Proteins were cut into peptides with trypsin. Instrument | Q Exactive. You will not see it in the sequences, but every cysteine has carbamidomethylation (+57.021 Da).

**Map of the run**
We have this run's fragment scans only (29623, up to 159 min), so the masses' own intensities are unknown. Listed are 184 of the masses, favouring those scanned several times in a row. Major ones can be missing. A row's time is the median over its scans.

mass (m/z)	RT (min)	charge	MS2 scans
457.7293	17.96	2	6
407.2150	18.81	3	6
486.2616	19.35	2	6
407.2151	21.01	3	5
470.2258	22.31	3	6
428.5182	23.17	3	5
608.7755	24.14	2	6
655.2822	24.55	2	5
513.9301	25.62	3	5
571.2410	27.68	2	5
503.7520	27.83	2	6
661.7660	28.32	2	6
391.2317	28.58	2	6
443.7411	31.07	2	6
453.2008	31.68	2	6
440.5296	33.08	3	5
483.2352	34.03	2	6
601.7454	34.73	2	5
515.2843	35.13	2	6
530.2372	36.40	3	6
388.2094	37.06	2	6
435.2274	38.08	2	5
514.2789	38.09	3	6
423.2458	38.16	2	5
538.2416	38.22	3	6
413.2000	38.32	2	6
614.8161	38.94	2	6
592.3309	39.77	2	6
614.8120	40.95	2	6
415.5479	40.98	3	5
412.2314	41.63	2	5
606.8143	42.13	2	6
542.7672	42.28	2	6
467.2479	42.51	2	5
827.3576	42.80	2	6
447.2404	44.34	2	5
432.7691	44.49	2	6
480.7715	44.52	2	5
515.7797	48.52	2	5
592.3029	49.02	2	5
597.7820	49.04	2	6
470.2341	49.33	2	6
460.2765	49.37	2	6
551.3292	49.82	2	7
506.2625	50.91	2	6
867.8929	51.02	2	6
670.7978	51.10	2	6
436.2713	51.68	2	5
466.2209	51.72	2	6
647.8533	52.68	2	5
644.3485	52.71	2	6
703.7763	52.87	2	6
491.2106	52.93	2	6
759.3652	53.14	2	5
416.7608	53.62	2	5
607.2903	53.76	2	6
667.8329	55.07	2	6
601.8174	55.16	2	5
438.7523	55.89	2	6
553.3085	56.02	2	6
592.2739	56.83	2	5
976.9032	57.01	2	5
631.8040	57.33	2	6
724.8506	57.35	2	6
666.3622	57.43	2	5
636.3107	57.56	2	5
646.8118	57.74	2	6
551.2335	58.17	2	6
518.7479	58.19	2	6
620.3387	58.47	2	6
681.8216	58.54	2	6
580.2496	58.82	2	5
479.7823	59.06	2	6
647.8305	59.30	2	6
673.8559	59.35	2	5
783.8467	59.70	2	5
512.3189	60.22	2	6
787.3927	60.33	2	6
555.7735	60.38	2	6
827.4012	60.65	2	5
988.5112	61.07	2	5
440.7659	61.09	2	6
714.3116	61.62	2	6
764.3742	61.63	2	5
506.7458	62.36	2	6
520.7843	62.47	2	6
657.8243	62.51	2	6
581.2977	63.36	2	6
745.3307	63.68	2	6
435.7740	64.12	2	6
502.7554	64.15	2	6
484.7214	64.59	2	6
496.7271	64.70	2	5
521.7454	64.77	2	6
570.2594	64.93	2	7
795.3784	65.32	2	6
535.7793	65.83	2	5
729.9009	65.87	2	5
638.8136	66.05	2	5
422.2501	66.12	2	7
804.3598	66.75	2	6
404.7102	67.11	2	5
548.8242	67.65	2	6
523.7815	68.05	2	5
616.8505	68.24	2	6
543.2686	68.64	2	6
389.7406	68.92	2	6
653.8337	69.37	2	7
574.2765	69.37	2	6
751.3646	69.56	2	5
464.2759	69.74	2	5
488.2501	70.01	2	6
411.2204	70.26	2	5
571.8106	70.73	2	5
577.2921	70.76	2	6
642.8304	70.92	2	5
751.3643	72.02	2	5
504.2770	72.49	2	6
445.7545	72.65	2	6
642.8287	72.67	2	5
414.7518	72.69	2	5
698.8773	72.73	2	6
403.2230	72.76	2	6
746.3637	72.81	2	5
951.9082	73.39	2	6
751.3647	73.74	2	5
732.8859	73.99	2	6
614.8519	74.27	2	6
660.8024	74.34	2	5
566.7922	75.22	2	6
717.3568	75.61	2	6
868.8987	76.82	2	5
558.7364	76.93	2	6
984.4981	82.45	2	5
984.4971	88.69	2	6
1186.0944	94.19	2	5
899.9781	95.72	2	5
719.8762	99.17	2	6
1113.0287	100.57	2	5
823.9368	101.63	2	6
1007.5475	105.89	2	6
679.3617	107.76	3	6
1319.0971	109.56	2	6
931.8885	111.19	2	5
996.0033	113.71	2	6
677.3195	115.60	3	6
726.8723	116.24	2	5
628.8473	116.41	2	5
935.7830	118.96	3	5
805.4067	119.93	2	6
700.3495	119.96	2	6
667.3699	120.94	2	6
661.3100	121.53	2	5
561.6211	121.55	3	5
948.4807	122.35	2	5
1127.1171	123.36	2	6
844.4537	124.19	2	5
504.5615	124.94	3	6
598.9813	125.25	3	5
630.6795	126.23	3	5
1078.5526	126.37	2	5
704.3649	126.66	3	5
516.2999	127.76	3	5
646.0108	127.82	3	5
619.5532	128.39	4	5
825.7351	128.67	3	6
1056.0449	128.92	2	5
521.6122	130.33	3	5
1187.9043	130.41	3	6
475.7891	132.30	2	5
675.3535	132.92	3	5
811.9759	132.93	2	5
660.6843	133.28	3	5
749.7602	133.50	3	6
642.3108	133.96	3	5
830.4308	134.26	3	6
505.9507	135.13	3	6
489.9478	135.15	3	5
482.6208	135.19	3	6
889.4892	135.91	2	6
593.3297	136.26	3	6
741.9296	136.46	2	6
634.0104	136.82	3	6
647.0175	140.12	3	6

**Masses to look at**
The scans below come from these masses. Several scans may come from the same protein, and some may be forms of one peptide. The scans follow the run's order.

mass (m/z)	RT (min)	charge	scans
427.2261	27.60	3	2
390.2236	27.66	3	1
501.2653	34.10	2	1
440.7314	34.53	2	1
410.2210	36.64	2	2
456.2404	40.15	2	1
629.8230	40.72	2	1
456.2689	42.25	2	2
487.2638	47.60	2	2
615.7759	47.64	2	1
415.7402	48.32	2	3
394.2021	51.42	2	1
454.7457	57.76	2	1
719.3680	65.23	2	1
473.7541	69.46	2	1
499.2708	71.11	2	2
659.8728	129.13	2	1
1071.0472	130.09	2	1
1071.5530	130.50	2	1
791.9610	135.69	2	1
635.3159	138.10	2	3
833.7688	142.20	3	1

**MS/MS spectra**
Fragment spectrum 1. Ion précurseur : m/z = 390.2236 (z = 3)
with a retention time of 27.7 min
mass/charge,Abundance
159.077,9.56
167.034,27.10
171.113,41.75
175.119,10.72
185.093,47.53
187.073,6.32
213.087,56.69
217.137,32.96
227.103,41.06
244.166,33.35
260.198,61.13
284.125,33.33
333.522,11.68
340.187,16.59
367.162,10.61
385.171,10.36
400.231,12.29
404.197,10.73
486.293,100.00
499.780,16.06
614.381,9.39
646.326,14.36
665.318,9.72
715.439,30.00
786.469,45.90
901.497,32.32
Peak annotations: {"y2 +IK": 260.198, "y4 +PE": 486.293, "y5 +K": 614.381, "y6 +T": 715.439, "y7 +A": 786.469, "y8 +D": 901.497, "y9^2 +P": 499.780, "y9^3": 333.522, "b2 +VA": 171.113, "internal DA-CO": 159.077, "internal PD-CO": 185.093, "internal DA": 187.073, "internal PD": 213.087, "internal PE": 227.103, "internal APD": 284.125, "internal PEI": 340.187, "internal PDAT": 385.171}
ID: VAPDATKPEIK (99%)

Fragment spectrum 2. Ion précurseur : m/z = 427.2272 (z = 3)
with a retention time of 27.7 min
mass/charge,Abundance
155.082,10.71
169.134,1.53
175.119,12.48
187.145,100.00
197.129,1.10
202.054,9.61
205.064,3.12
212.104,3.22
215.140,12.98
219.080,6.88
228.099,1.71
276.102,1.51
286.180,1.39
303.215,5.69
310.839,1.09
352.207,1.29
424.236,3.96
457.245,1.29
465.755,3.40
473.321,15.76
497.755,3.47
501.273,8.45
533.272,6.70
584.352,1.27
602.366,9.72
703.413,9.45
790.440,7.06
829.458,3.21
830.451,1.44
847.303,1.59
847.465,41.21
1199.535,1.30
Peak annotations: {"y1 +R": 175.119, "y2 +K": 303.215, "y4 +GL": 473.321, "y5 +E": 602.366, "y6 +T": 703.413, "y6^2": 352.207, "y7 +S": 790.440, "y8 +G": 847.465, "y8^2": 424.236, "y9^2 +M[Oxidation]": 497.755, "y10^2 +A": 533.272, "b2 +TI": 215.140, "b3 +A": 286.180, "y5-H2O": 584.352, "y8-H2O": 829.458, "y9-CH4SO^2": 465.755, "y10-CH4SO^2": 501.273, "b2-H2O": 197.129, "a2": 187.145, "internal M[Oxidation]G": 205.064, "internal AM[Oxidation]": 219.080, "internal AM[Oxidation]G": 276.102}
ID: TIAM[Oxidation]GSTEGLKR (99%)

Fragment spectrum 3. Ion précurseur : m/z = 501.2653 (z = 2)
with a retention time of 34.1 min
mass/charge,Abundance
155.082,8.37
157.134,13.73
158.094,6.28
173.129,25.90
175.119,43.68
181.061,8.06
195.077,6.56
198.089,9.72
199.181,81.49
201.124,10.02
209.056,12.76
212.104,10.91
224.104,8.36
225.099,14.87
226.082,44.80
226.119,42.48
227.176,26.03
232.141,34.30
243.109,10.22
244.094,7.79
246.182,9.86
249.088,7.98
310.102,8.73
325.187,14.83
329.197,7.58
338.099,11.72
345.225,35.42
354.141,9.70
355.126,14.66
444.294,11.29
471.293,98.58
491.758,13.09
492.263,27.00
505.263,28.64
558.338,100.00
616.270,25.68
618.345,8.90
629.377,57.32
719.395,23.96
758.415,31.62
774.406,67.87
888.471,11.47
Peak annotations: {"y1 +R": 175.119, "y2 +G": 232.141, "y3 +L": 345.225, "y4 +V": 444.294, "y6 +GG": 558.338, "y7 +A": 629.377, "y8 +E": 758.415, "b2 +QN": 243.109, "y1-NH3": 158.094, "b2-H2O": 225.099, "b2-NH3": 226.082, "b3-H2O": 354.141, "b3-NH3": 355.126, "prec-H2O^2": 491.758, "internal NE": 244.094, "prec-H2O^2 iso1": 492.263}
ID: QNEAGGVLGR via the M+1 peak (99%)

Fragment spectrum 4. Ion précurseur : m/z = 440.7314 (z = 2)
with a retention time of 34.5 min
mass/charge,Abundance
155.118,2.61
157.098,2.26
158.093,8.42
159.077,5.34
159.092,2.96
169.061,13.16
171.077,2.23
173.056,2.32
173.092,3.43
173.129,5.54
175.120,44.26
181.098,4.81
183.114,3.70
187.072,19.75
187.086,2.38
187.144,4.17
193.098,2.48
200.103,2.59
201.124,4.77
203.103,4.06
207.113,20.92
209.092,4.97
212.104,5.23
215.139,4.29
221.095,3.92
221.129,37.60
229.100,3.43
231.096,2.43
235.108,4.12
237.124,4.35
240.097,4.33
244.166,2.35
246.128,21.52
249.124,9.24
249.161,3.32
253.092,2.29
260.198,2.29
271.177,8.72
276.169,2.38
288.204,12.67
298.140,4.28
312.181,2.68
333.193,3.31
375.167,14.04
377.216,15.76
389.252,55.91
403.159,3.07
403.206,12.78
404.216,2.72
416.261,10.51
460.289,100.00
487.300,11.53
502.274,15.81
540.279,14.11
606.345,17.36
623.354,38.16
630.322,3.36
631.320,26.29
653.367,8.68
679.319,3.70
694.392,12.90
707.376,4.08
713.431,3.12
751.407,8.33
Peak annotations: {"y1 +R": 175.120, "y2 +I": 288.204, "y3 +T": 389.252, "y4 +A": 460.289, "y5 +Y": 623.354, "y5^2": 312.181, "y6 +A": 694.392, "y7 +G": 751.407, "b2 +EG": 187.072, "y1-NH3": 158.093, "y2-NH3": 271.177, "b2-H2O": 169.061, "b3-H2O": 240.097, "b4-H2O": 403.159, "a2": 159.077, "internal AT": 173.092, "internal TI-CO": 187.144, "internal AY-CO": 207.113, "internal TI": 215.139, "internal AY": 235.108}
ID: EGAYATIR (99%)

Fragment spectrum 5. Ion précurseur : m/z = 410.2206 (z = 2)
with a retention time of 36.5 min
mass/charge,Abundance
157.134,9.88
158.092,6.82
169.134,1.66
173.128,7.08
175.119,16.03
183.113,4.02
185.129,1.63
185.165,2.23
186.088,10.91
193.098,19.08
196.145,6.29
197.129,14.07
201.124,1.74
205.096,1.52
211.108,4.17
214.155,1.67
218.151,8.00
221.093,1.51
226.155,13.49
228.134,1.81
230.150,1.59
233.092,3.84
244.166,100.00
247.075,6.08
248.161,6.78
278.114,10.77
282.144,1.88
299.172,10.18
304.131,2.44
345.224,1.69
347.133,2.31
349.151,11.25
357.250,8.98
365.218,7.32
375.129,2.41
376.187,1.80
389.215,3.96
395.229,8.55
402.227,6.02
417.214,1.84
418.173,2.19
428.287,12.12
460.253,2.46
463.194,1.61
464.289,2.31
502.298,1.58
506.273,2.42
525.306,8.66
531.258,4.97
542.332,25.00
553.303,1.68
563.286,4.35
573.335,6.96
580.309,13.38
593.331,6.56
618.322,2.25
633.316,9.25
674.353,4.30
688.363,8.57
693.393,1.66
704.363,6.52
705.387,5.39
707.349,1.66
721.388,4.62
Peak annotations: {"y2 +PK": 244.166, "y3 +L": 357.250, "y4 +A": 428.287, "y5 +N": 542.332, "b3 +GGY": 278.114, "b5 +NA": 463.194, "y2-H2O": 226.155, "y5-NH3": 525.306, "y6-NH3": 688.363, "b4-NH3": 375.129, "internal NAL": 299.172, "internal YNA": 349.151}
ID: GGYNALPK (99%)
Another precursor seems to contribute: VQEVFAK, charge 2, m/z 410.73; its peaks: y2 218.151, b2 228.134, y3 365.218, y4 464.289, y5 593.331, b6 674.353, y6 721.388

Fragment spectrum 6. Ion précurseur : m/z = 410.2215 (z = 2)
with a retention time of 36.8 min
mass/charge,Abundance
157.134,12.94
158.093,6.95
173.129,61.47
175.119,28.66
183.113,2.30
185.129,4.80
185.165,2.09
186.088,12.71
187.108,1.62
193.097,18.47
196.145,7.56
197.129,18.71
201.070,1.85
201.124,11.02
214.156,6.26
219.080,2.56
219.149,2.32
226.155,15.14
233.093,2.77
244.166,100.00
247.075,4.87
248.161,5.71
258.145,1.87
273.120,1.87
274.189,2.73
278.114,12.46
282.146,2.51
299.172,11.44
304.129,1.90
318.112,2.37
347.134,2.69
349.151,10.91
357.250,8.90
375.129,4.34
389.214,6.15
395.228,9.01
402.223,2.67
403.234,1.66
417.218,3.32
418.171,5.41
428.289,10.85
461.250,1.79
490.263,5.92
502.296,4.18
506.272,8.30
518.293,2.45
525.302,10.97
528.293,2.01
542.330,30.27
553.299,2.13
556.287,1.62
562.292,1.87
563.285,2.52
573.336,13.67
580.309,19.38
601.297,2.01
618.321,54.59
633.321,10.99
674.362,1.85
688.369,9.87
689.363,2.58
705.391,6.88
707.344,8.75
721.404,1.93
The same precursor as scan 5 and at about the same time. The peaks in common include scan 5's b3, y2, y3, y4 and y5.
Peak annotations: {"y2 +PK": 244.166, "y3 +L": 357.250, "y4 +A": 428.289, "y5 +N": 542.330, "y6 +Y": 705.391, "b3 +GGY": 278.114, "y2-H2O": 226.155, "y5-NH3": 525.302, "y6-NH3": 688.369, "b4-NH3": 375.129, "internal NAL": 299.172, "internal YNA": 349.151}
ID: GGYNALPK (99%)

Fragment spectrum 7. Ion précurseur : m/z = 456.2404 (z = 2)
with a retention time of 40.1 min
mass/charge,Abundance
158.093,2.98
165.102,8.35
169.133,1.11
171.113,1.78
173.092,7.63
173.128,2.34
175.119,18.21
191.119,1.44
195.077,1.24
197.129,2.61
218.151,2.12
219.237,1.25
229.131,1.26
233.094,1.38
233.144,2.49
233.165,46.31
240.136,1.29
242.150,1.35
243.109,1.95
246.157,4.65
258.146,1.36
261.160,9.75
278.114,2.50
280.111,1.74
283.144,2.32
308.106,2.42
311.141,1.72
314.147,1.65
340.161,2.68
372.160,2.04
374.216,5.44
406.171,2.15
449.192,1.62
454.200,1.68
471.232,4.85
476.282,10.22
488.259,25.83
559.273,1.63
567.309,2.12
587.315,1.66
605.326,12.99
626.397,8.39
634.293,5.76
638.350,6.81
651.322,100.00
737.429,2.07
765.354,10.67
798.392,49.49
Peak annotations: {"y1 +R": 175.119, "y2 +A": 246.157, "y3 +Q": 374.216, "y4 +N": 488.259, "y5 +Y": 651.322, "y6 +F": 798.392, "b2 +IF": 261.160, "y1-NH3": 158.093, "y2-NH3": 229.131, "y4-NH3": 471.232, "y5-NH3": 634.293, "a2": 233.165, "internal NQ": 243.109, "internal YN": 278.114, "internal FY-CO": 283.144, "internal FY": 311.141, "internal NQA": 314.147, "internal YNQ": 406.171}
ID: IFYNQAR (95%)

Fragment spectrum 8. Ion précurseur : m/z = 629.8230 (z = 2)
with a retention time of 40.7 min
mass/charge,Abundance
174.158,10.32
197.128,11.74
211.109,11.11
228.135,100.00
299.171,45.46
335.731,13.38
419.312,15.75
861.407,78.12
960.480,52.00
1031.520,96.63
Peak annotations: {"y8": 861.407, "y9 +V": 960.480, "y10 +A": 1031.520, "b2 +VQ": 228.135, "b3 +A": 299.171, "b2-NH3": 211.109}
ID: VQAVSNELGGER (90%)

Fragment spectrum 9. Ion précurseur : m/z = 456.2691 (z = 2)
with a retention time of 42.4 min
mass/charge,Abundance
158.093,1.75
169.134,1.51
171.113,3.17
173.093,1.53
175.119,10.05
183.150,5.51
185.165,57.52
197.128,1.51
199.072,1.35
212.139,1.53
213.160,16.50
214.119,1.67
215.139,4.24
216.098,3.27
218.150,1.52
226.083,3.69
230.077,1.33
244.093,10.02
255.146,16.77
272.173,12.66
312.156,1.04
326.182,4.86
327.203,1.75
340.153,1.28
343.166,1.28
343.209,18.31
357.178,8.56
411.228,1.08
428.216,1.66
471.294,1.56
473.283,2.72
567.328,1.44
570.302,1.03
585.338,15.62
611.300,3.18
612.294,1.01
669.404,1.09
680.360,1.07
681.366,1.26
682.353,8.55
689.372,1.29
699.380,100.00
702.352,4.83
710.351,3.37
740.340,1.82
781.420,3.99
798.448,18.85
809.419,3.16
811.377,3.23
Peak annotations: {"y1 +R": 175.119, "y2 +P": 272.173, "y3 +A": 343.209, "y5 +EL": 585.338, "y6 +N": 699.380, "y7 +V": 798.448, "b2 +IV": 213.160, "b3 +N": 327.203, "y1-NH3": 158.093, "y2-NH3": 255.146, "y3-NH3": 326.182, "y5-H2O": 567.328, "y6-H2O": 681.366, "y6-NH3": 682.353, "y7-NH3": 781.420, "a2": 185.165, "internal VN": 214.119, "internal NE-CO": 216.098, "internal NE-H2O": 226.083, "internal NE": 244.093, "internal NEL": 357.178, "internal ELAP": 411.228, "internal NELA": 428.216}
ID: IVNELAPR (98%)

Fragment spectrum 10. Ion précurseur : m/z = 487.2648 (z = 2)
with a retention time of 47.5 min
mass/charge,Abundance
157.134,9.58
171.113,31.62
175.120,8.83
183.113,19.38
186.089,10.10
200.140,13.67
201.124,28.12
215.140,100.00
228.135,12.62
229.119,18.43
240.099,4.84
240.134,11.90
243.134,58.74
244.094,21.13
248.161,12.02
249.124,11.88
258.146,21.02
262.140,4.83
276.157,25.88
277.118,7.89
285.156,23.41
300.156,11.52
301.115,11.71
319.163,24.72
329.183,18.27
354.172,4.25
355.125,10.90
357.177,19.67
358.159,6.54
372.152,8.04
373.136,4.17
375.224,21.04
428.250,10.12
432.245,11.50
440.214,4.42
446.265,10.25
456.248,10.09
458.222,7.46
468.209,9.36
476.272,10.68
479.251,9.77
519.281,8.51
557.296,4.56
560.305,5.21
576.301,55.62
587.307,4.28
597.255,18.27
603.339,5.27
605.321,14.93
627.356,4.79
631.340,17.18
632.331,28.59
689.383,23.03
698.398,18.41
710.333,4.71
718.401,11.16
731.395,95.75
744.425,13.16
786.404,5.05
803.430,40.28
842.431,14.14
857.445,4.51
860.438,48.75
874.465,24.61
Peak annotations: {"y2 +DK": 262.140, "y3 +G": 319.163, "y4 +L": 432.245, "y5 +S": 519.281, "y6 +G": 576.301, "y7 +L": 689.383, "y8 +N": 803.430, "y9 +A": 874.465, "b2 +VA": 171.113, "b3 +N": 285.156, "y8-NH3": 786.404, "y9-NH3": 857.445, "internal LGS-H2O": 240.134, "internal LGS": 258.146}
ID: VANLGSLGDK (90%)

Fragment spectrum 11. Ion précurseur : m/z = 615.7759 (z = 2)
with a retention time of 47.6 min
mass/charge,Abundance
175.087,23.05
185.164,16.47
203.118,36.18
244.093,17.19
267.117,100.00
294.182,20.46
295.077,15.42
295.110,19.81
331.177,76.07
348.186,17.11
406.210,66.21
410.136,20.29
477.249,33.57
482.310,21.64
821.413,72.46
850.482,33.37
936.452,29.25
Peak annotations: {"y3 +GW[Oxidation]K": 406.210, "y4 +A": 477.249, "y8": 821.413, "y9 +D": 936.452, "b2 +M[Oxidation]F": 295.110, "b3 +D": 410.136, "y2-H2O": 331.177, "a2": 267.117}
ID: M[Oxidation]FDGSSIAGW[Oxidation]K (40%)

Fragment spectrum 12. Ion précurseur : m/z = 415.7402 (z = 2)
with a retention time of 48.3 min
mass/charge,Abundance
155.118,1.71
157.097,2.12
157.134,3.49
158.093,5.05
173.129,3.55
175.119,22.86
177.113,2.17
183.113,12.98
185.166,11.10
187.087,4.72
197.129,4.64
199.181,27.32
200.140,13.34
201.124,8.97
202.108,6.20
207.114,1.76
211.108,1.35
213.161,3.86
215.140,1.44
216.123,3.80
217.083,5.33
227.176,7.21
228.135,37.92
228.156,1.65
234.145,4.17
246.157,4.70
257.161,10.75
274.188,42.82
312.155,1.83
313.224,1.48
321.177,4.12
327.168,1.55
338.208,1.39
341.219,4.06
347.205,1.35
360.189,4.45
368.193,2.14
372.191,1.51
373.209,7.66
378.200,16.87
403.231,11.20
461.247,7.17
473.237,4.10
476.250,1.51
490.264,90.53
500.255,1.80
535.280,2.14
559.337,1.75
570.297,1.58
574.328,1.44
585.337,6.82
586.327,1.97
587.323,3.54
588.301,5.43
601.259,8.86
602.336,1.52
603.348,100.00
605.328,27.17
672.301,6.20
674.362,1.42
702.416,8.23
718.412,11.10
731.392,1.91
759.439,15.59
Peak annotations: {"y1 +R": 175.119, "y2 +V": 274.188, "y3 +E": 403.231, "y4 +S": 490.264, "y5 +L": 603.348, "y6 +V": 702.416, "y7 +G": 759.439, "b3 +AGV": 228.135, "b4 +L": 341.219, "y1-NH3": 158.093, "y2-NH3": 257.161, "y4-NH3": 473.237, "y5-H2O": 585.337, "a3": 200.140, "a4": 313.224, "internal GV": 157.097, "internal LS-CO": 173.129, "internal LS-H2O": 183.113, "internal VL-CO": 185.166, "internal LS": 201.124, "internal VL": 213.161, "internal SE": 217.083}
ID: AGVLSEVR (99%)
Another precursor seems to contribute: LLNIGSSK, charge 2, m/z 416.25; its peaks: b2 227.176, y2 234.145, y3 321.177, y4 378.200, y6 605.328, y7 718.412

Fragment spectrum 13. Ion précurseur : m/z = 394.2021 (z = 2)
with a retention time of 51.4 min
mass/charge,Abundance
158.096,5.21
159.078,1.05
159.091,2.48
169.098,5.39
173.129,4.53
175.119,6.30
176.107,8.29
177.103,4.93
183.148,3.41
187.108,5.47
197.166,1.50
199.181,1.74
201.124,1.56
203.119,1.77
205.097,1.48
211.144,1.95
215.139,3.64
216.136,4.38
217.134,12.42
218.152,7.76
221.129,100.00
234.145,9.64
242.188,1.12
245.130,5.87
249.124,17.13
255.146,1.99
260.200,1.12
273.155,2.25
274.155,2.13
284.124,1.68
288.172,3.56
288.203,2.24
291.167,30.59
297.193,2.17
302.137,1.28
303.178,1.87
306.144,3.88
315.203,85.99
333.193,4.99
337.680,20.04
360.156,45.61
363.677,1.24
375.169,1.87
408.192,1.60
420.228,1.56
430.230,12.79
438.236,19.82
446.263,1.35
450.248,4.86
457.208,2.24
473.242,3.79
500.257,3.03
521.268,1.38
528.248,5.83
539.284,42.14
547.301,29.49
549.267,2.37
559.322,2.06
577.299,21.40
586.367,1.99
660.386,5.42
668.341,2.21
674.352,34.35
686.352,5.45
Peak annotations: {"y2 +SK": 234.145, "y3 +G": 291.167, "y4 +F": 438.236, "y5 +T": 539.284, "y6 +F": 686.352, "b2 +TF": 249.124, "y2-H2O": 216.136, "y3-H2O": 273.155, "y4-H2O": 420.228, "y5-H2O": 521.268, "y6-H2O": 668.341, "a2": 221.129, "internal TFG": 306.144}
ID: TFTFGSK (99%)

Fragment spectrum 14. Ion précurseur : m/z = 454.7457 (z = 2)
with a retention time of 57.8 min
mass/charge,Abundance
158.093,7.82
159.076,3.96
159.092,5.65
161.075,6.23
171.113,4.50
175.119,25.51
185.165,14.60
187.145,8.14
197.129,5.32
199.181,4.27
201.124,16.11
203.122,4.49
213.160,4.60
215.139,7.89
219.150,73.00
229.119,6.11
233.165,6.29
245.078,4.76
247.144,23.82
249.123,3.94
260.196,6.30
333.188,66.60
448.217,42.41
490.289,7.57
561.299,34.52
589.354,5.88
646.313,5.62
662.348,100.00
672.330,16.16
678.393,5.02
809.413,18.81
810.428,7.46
Peak annotations: {"y1 +R": 175.119, "y3 +TG": 333.188, "y4 +D": 448.217, "y5 +L": 561.299, "y6 +T": 662.348, "y7 +F": 809.413, "b2 +VF": 247.144, "y1-NH3": 158.093, "a2": 219.150, "internal TG": 159.076, "internal TL-CO": 187.145, "internal TL-H2O": 197.129, "internal LD-CO": 201.124, "internal TL": 215.139, "internal LD": 229.119, "internal FT": 249.123}
ID: VFTLDTGR (99%)

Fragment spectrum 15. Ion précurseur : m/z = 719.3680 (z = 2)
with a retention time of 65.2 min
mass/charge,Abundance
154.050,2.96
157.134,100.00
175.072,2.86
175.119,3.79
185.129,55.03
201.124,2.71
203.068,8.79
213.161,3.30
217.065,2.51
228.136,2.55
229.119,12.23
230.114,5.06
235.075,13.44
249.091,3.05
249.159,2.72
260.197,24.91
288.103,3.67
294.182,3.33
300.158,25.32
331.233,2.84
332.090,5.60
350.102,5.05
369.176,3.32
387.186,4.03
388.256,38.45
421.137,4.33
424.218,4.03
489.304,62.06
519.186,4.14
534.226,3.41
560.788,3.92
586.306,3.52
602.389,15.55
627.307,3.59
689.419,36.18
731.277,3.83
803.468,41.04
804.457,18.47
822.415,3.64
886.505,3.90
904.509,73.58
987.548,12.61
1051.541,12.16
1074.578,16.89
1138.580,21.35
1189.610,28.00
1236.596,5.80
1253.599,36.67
Peak annotations: {"y2 +LK": 260.197, "y3 +A": 331.233, "y4 +G": 388.256, "y5 +T": 489.304, "y6 +I": 602.389, "y7 +S": 689.419, "y8 +N": 803.468, "y9 +T": 904.509, "y11 +AM[Dioxidation]": 1138.580, "y12 +D": 1253.599, "y12^2": 627.307, "b2 +AL": 185.129, "b3 +D": 300.158, "b5 +AM[Dioxidation]": 534.226, "y9-H2O": 886.505, "y11-H2O^2": 560.788, "a2": 157.134, "internal SI": 201.124, "internal LD": 229.119, "internal TGA": 230.114, "internal AM[Dioxidation]": 235.075, "internal DAM[Dioxidation]": 350.102}
ID: ALDAM[Dioxidation]TNSITGALK (90%)

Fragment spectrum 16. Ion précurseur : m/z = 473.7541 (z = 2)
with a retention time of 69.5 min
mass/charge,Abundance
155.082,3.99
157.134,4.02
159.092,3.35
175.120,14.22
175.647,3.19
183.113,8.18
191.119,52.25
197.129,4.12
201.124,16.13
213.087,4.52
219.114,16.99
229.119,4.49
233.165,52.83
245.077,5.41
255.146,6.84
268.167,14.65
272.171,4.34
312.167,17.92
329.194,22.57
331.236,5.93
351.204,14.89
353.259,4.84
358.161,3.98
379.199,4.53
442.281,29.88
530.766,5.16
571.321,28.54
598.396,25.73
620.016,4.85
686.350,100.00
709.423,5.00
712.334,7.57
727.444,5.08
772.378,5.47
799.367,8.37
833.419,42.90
Peak annotations: {"y1 +R": 175.120, "y2 +P": 272.171, "y3 +G": 329.194, "y4 +L": 442.281, "y5 +E": 571.321, "y6 +D": 686.350, "y7 +F": 833.419, "y2-NH3": 255.146, "y3-NH3": 312.167, "a2": 233.165, "internal GP": 155.082, "internal DE": 245.077, "internal LGP": 268.167, "internal DEL": 358.161}
ID: LFDELGPR (99%)

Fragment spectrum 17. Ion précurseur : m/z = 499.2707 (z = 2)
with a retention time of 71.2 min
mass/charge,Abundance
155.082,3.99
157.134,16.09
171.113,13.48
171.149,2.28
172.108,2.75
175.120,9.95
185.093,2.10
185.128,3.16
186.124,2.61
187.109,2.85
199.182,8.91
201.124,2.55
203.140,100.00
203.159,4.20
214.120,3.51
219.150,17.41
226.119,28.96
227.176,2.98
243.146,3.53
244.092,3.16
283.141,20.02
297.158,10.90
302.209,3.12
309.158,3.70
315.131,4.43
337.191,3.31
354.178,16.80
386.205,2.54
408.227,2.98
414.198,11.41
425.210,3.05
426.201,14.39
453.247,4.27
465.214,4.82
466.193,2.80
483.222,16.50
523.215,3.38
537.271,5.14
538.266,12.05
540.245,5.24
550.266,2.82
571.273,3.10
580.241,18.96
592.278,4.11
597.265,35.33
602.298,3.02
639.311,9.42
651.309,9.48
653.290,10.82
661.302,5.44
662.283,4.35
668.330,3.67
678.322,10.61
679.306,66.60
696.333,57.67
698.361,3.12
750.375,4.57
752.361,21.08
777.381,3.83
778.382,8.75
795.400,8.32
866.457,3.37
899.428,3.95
Peak annotations: {"y2 +AL": 203.140, "y3 +V": 302.209, "b2 +GP": 155.082, "b3 +Q": 283.141, "b4 +A": 354.178, "b5 +E": 483.222, "b6 +N": 597.265, "b7 +V": 696.333, "b8 +V": 795.400, "y2-H2O": 185.128, "b5-H2O": 465.214, "b5-NH3": 466.193, "b6-NH3": 580.241, "b7-H2O": 678.322, "b7-NH3": 679.306, "b8-NH3": 778.382, "internal VA": 171.113, "internal NV-CO": 186.124, "internal NV": 214.120, "internal PQ": 226.119, "internal EN": 244.092, "internal PQA": 297.158, "internal AEN": 315.131, "internal AENV": 414.198, "internal PQAE": 426.201, "internal PQAEN": 540.245, "internal PQAENV": 639.311}
ID: GPQAENVVAL (99%)

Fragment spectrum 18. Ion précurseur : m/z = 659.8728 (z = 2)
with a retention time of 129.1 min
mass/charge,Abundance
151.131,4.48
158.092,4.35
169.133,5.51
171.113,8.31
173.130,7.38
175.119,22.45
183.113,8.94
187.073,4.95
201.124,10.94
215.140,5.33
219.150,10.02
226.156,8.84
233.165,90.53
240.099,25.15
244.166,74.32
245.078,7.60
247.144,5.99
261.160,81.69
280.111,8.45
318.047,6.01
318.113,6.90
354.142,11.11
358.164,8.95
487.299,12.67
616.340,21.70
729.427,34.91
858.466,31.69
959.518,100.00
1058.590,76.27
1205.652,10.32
Peak annotations: {"y1 +R": 175.119, "y4 +QAI": 487.299, "y5 +E": 616.340, "y6 +L": 729.427, "y7 +E": 858.466, "y8 +T": 959.518, "y9 +V": 1058.590, "y10 +F": 1205.652, "b2 +IF": 261.160, "y1-NH3": 158.092, "a2": 233.165, "internal VT-CO": 173.130, "internal VT-H2O": 183.113, "internal VT": 201.124, "internal FV-CO": 219.150, "internal FV": 247.144}
ID: IFVTELEQAIR (99%)

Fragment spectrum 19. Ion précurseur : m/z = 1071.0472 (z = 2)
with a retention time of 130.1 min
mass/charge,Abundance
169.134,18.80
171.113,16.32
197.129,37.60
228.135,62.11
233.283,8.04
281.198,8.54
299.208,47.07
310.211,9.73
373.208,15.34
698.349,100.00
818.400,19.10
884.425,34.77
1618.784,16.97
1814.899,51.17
Peak annotations: {"y3 +PEK": 373.208, "y6 +PNN": 698.349, "y7 +W": 884.425, "y13": 1618.784, "y15 +PV": 1814.899, "b2 +GI": 171.113, "b3 +G": 228.135, "internal VP-CO": 169.134, "internal VP": 197.129, "internal PVI": 310.211}
ID: GIGVPVITDYEIWPNNPEK (90%)

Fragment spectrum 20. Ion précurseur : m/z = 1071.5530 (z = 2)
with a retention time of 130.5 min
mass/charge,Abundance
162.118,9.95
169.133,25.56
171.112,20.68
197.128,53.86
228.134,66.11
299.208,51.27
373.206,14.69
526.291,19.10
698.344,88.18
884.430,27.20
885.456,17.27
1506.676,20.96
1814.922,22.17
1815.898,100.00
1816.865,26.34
Peak annotations: {"y3 +PEK": 373.206, "y6 +PNN": 698.344, "y7 +W": 884.430, "y15": 1814.922, "b2 +GI": 171.112, "b3 +G": 228.134, "internal VP-CO": 169.133, "internal VP": 197.128}
ID: GIGVPVITDYEIWPNNPEK via the M+1 peak (90%)

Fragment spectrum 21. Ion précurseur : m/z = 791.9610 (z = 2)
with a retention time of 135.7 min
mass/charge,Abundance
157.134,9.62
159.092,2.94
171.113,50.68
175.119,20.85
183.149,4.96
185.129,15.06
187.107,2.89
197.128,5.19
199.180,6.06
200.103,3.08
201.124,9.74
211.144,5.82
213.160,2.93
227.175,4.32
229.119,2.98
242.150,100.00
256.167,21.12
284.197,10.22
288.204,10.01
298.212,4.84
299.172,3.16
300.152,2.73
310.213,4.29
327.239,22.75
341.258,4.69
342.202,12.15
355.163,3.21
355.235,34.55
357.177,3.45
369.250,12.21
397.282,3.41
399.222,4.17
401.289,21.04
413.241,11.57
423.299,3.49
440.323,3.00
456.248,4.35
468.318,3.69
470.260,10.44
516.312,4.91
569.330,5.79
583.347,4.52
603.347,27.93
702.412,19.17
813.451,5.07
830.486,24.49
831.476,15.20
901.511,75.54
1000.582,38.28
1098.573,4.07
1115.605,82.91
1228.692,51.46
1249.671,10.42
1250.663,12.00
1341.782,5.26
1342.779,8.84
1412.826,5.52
Peak annotations: {"y1 +R": 175.119, "y2 +I": 288.204, "y3 +I": 401.289, "y4 +D": 516.312, "y5 +S": 603.347, "y6 +V": 702.412, "y8 +AQ": 901.511, "y9 +V": 1000.582, "y10 +D": 1115.605, "y11 +L": 1228.692, "y12 +L": 1341.782, "y13 +A": 1412.826, "b2 +VA": 171.113, "b3 +A": 242.150, "b4 +L": 355.235, "b5 +L": 468.318, "b6 +D": 583.347, "y7-NH3": 813.451, "y10-NH3": 1098.573, "a4": 327.239, "a5": 440.323, "internal AL-CO": 157.134, "internal AL": 185.129, "internal VS": 187.107, "internal LL-CO": 199.180, "internal AQ": 200.103, "internal LD-CO": 201.124, "internal LL": 227.175, "internal LD": 229.119, "internal AAL": 256.167, "internal ALL": 298.212, "internal VAQ": 299.172, "internal LLD": 342.202, "internal AALL": 369.250, "internal LDVA": 399.222, "internal ALLD": 413.241}
ID: VAALLDVAQVSDIIR (99%)

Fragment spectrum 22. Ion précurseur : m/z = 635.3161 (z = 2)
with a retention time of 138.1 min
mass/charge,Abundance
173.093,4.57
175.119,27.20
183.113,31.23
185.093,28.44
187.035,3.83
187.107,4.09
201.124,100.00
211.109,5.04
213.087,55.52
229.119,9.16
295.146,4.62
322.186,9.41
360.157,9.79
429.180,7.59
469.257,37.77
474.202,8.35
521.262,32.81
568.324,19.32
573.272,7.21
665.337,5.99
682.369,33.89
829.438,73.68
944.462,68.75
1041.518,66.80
Peak annotations: {"y1 +R": 175.119, "y2 +F": 322.186, "y3 +F": 469.257, "y4 +V": 568.324, "y5 +N": 682.369, "y6 +F": 829.438, "y7 +D": 944.462, "y8 +P": 1041.518, "y8^2": 521.262, "b2 +EV": 229.119, "y5-NH3": 665.337, "b2-H2O": 211.109, "a2": 201.124, "internal PD-CO": 185.093, "internal PD": 213.087, "internal FF": 295.146, "internal PDF": 360.157, "internal PDFN": 474.202, "internal PDFNV": 573.272}
ID: EVPDFNVFFR (99%)

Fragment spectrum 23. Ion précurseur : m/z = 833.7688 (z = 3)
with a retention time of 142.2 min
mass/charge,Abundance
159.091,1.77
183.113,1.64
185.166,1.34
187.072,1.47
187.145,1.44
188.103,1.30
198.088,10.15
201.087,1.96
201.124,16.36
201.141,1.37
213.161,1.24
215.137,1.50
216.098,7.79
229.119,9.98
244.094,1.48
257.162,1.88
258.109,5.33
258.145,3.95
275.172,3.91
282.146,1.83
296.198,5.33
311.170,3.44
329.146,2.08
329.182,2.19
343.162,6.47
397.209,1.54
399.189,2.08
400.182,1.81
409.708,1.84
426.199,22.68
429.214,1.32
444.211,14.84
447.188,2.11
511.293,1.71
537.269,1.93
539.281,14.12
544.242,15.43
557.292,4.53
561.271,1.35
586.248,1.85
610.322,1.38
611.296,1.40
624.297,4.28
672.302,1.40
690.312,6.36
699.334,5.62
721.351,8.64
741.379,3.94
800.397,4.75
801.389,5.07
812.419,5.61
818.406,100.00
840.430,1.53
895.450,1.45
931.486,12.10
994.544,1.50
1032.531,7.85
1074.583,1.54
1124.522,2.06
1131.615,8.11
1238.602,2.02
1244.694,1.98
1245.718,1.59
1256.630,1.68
Peak annotations: {"y2 +QK": 275.172, "y4 +FD": 537.269, "y5 +S": 624.297, "y6 +P": 721.351, "y7 +P": 818.406, "y7^2": 409.708, "y8 +L": 931.486, "y9 +T": 1032.531, "y10 +V": 1131.615, "y11 +L": 1244.694, "b2 +DI": 229.119, "b3 +N": 343.162, "b4 +T": 444.211, "b5 +I": 557.292, "y2-H2O": 257.162, "y2-NH3": 258.145, "y7-H2O": 800.397, "y7-NH3": 801.389, "b4-H2O": 426.199, "b5-H2O": 539.281, "b6-H2O": 610.322, "b6-NH3": 611.296, "b12-H2O": 1124.522, "b13-NH3": 1238.602, "a2": 201.124, "internal LV-CO": 185.166, "internal GE": 187.072, "internal TI-CO": 187.145, "internal NT-CO": 188.103, "internal NT-H2O": 198.088, "internal EA": 201.087, "internal LV": 213.161, "internal TI": 215.137, "internal NT": 216.098, "internal DQ": 244.094, "internal AGE": 258.109, "internal PPS": 282.146, "internal INT-H2O": 311.170, "internal AGEA": 329.146, "internal INT": 329.182, "internal PPSF": 429.214, "internal PSFD": 447.188, "internal PPSFD": 544.242, "internal PPSFDQ": 672.302}
ID: DINTIAGEAAEGLLVTLPPSFDQK (99%)

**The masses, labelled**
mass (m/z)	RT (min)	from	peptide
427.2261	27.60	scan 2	TIAM[Oxidation]GSTEGLKR
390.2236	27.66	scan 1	VAPDATKPEIK
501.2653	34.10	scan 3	QNEAGGVLGR via the M+1 peak
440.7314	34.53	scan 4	EGAYATIR
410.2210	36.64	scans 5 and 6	GGYNALPK
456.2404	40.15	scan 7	IFYNQAR
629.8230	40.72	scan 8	VQAVSNELGGER
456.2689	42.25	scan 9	IVNELAPR
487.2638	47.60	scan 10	VANLGSLGDK
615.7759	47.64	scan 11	M[Oxidation]FDGSSIAGW[Oxidation]K (only a guess)
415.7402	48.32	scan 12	AGVLSEVR
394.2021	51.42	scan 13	TFTFGSK
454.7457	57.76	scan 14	VFTLDTGR
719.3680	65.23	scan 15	ALDAM[Dioxidation]TNSITGALK
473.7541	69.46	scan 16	LFDELGPR
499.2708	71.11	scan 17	GPQAENVVAL
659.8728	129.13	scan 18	IFVTELEQAIR
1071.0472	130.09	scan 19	GIGVPVITDYEIWPNNPEK
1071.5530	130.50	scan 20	GIGVPVITDYEIWPNNPEK via the M+1 peak
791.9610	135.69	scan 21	VAALLDVAQVSDIIR
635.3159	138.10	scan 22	EVPDFNVFFR
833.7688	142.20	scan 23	DINTIAGEAAEGLLVTLPPSFDQK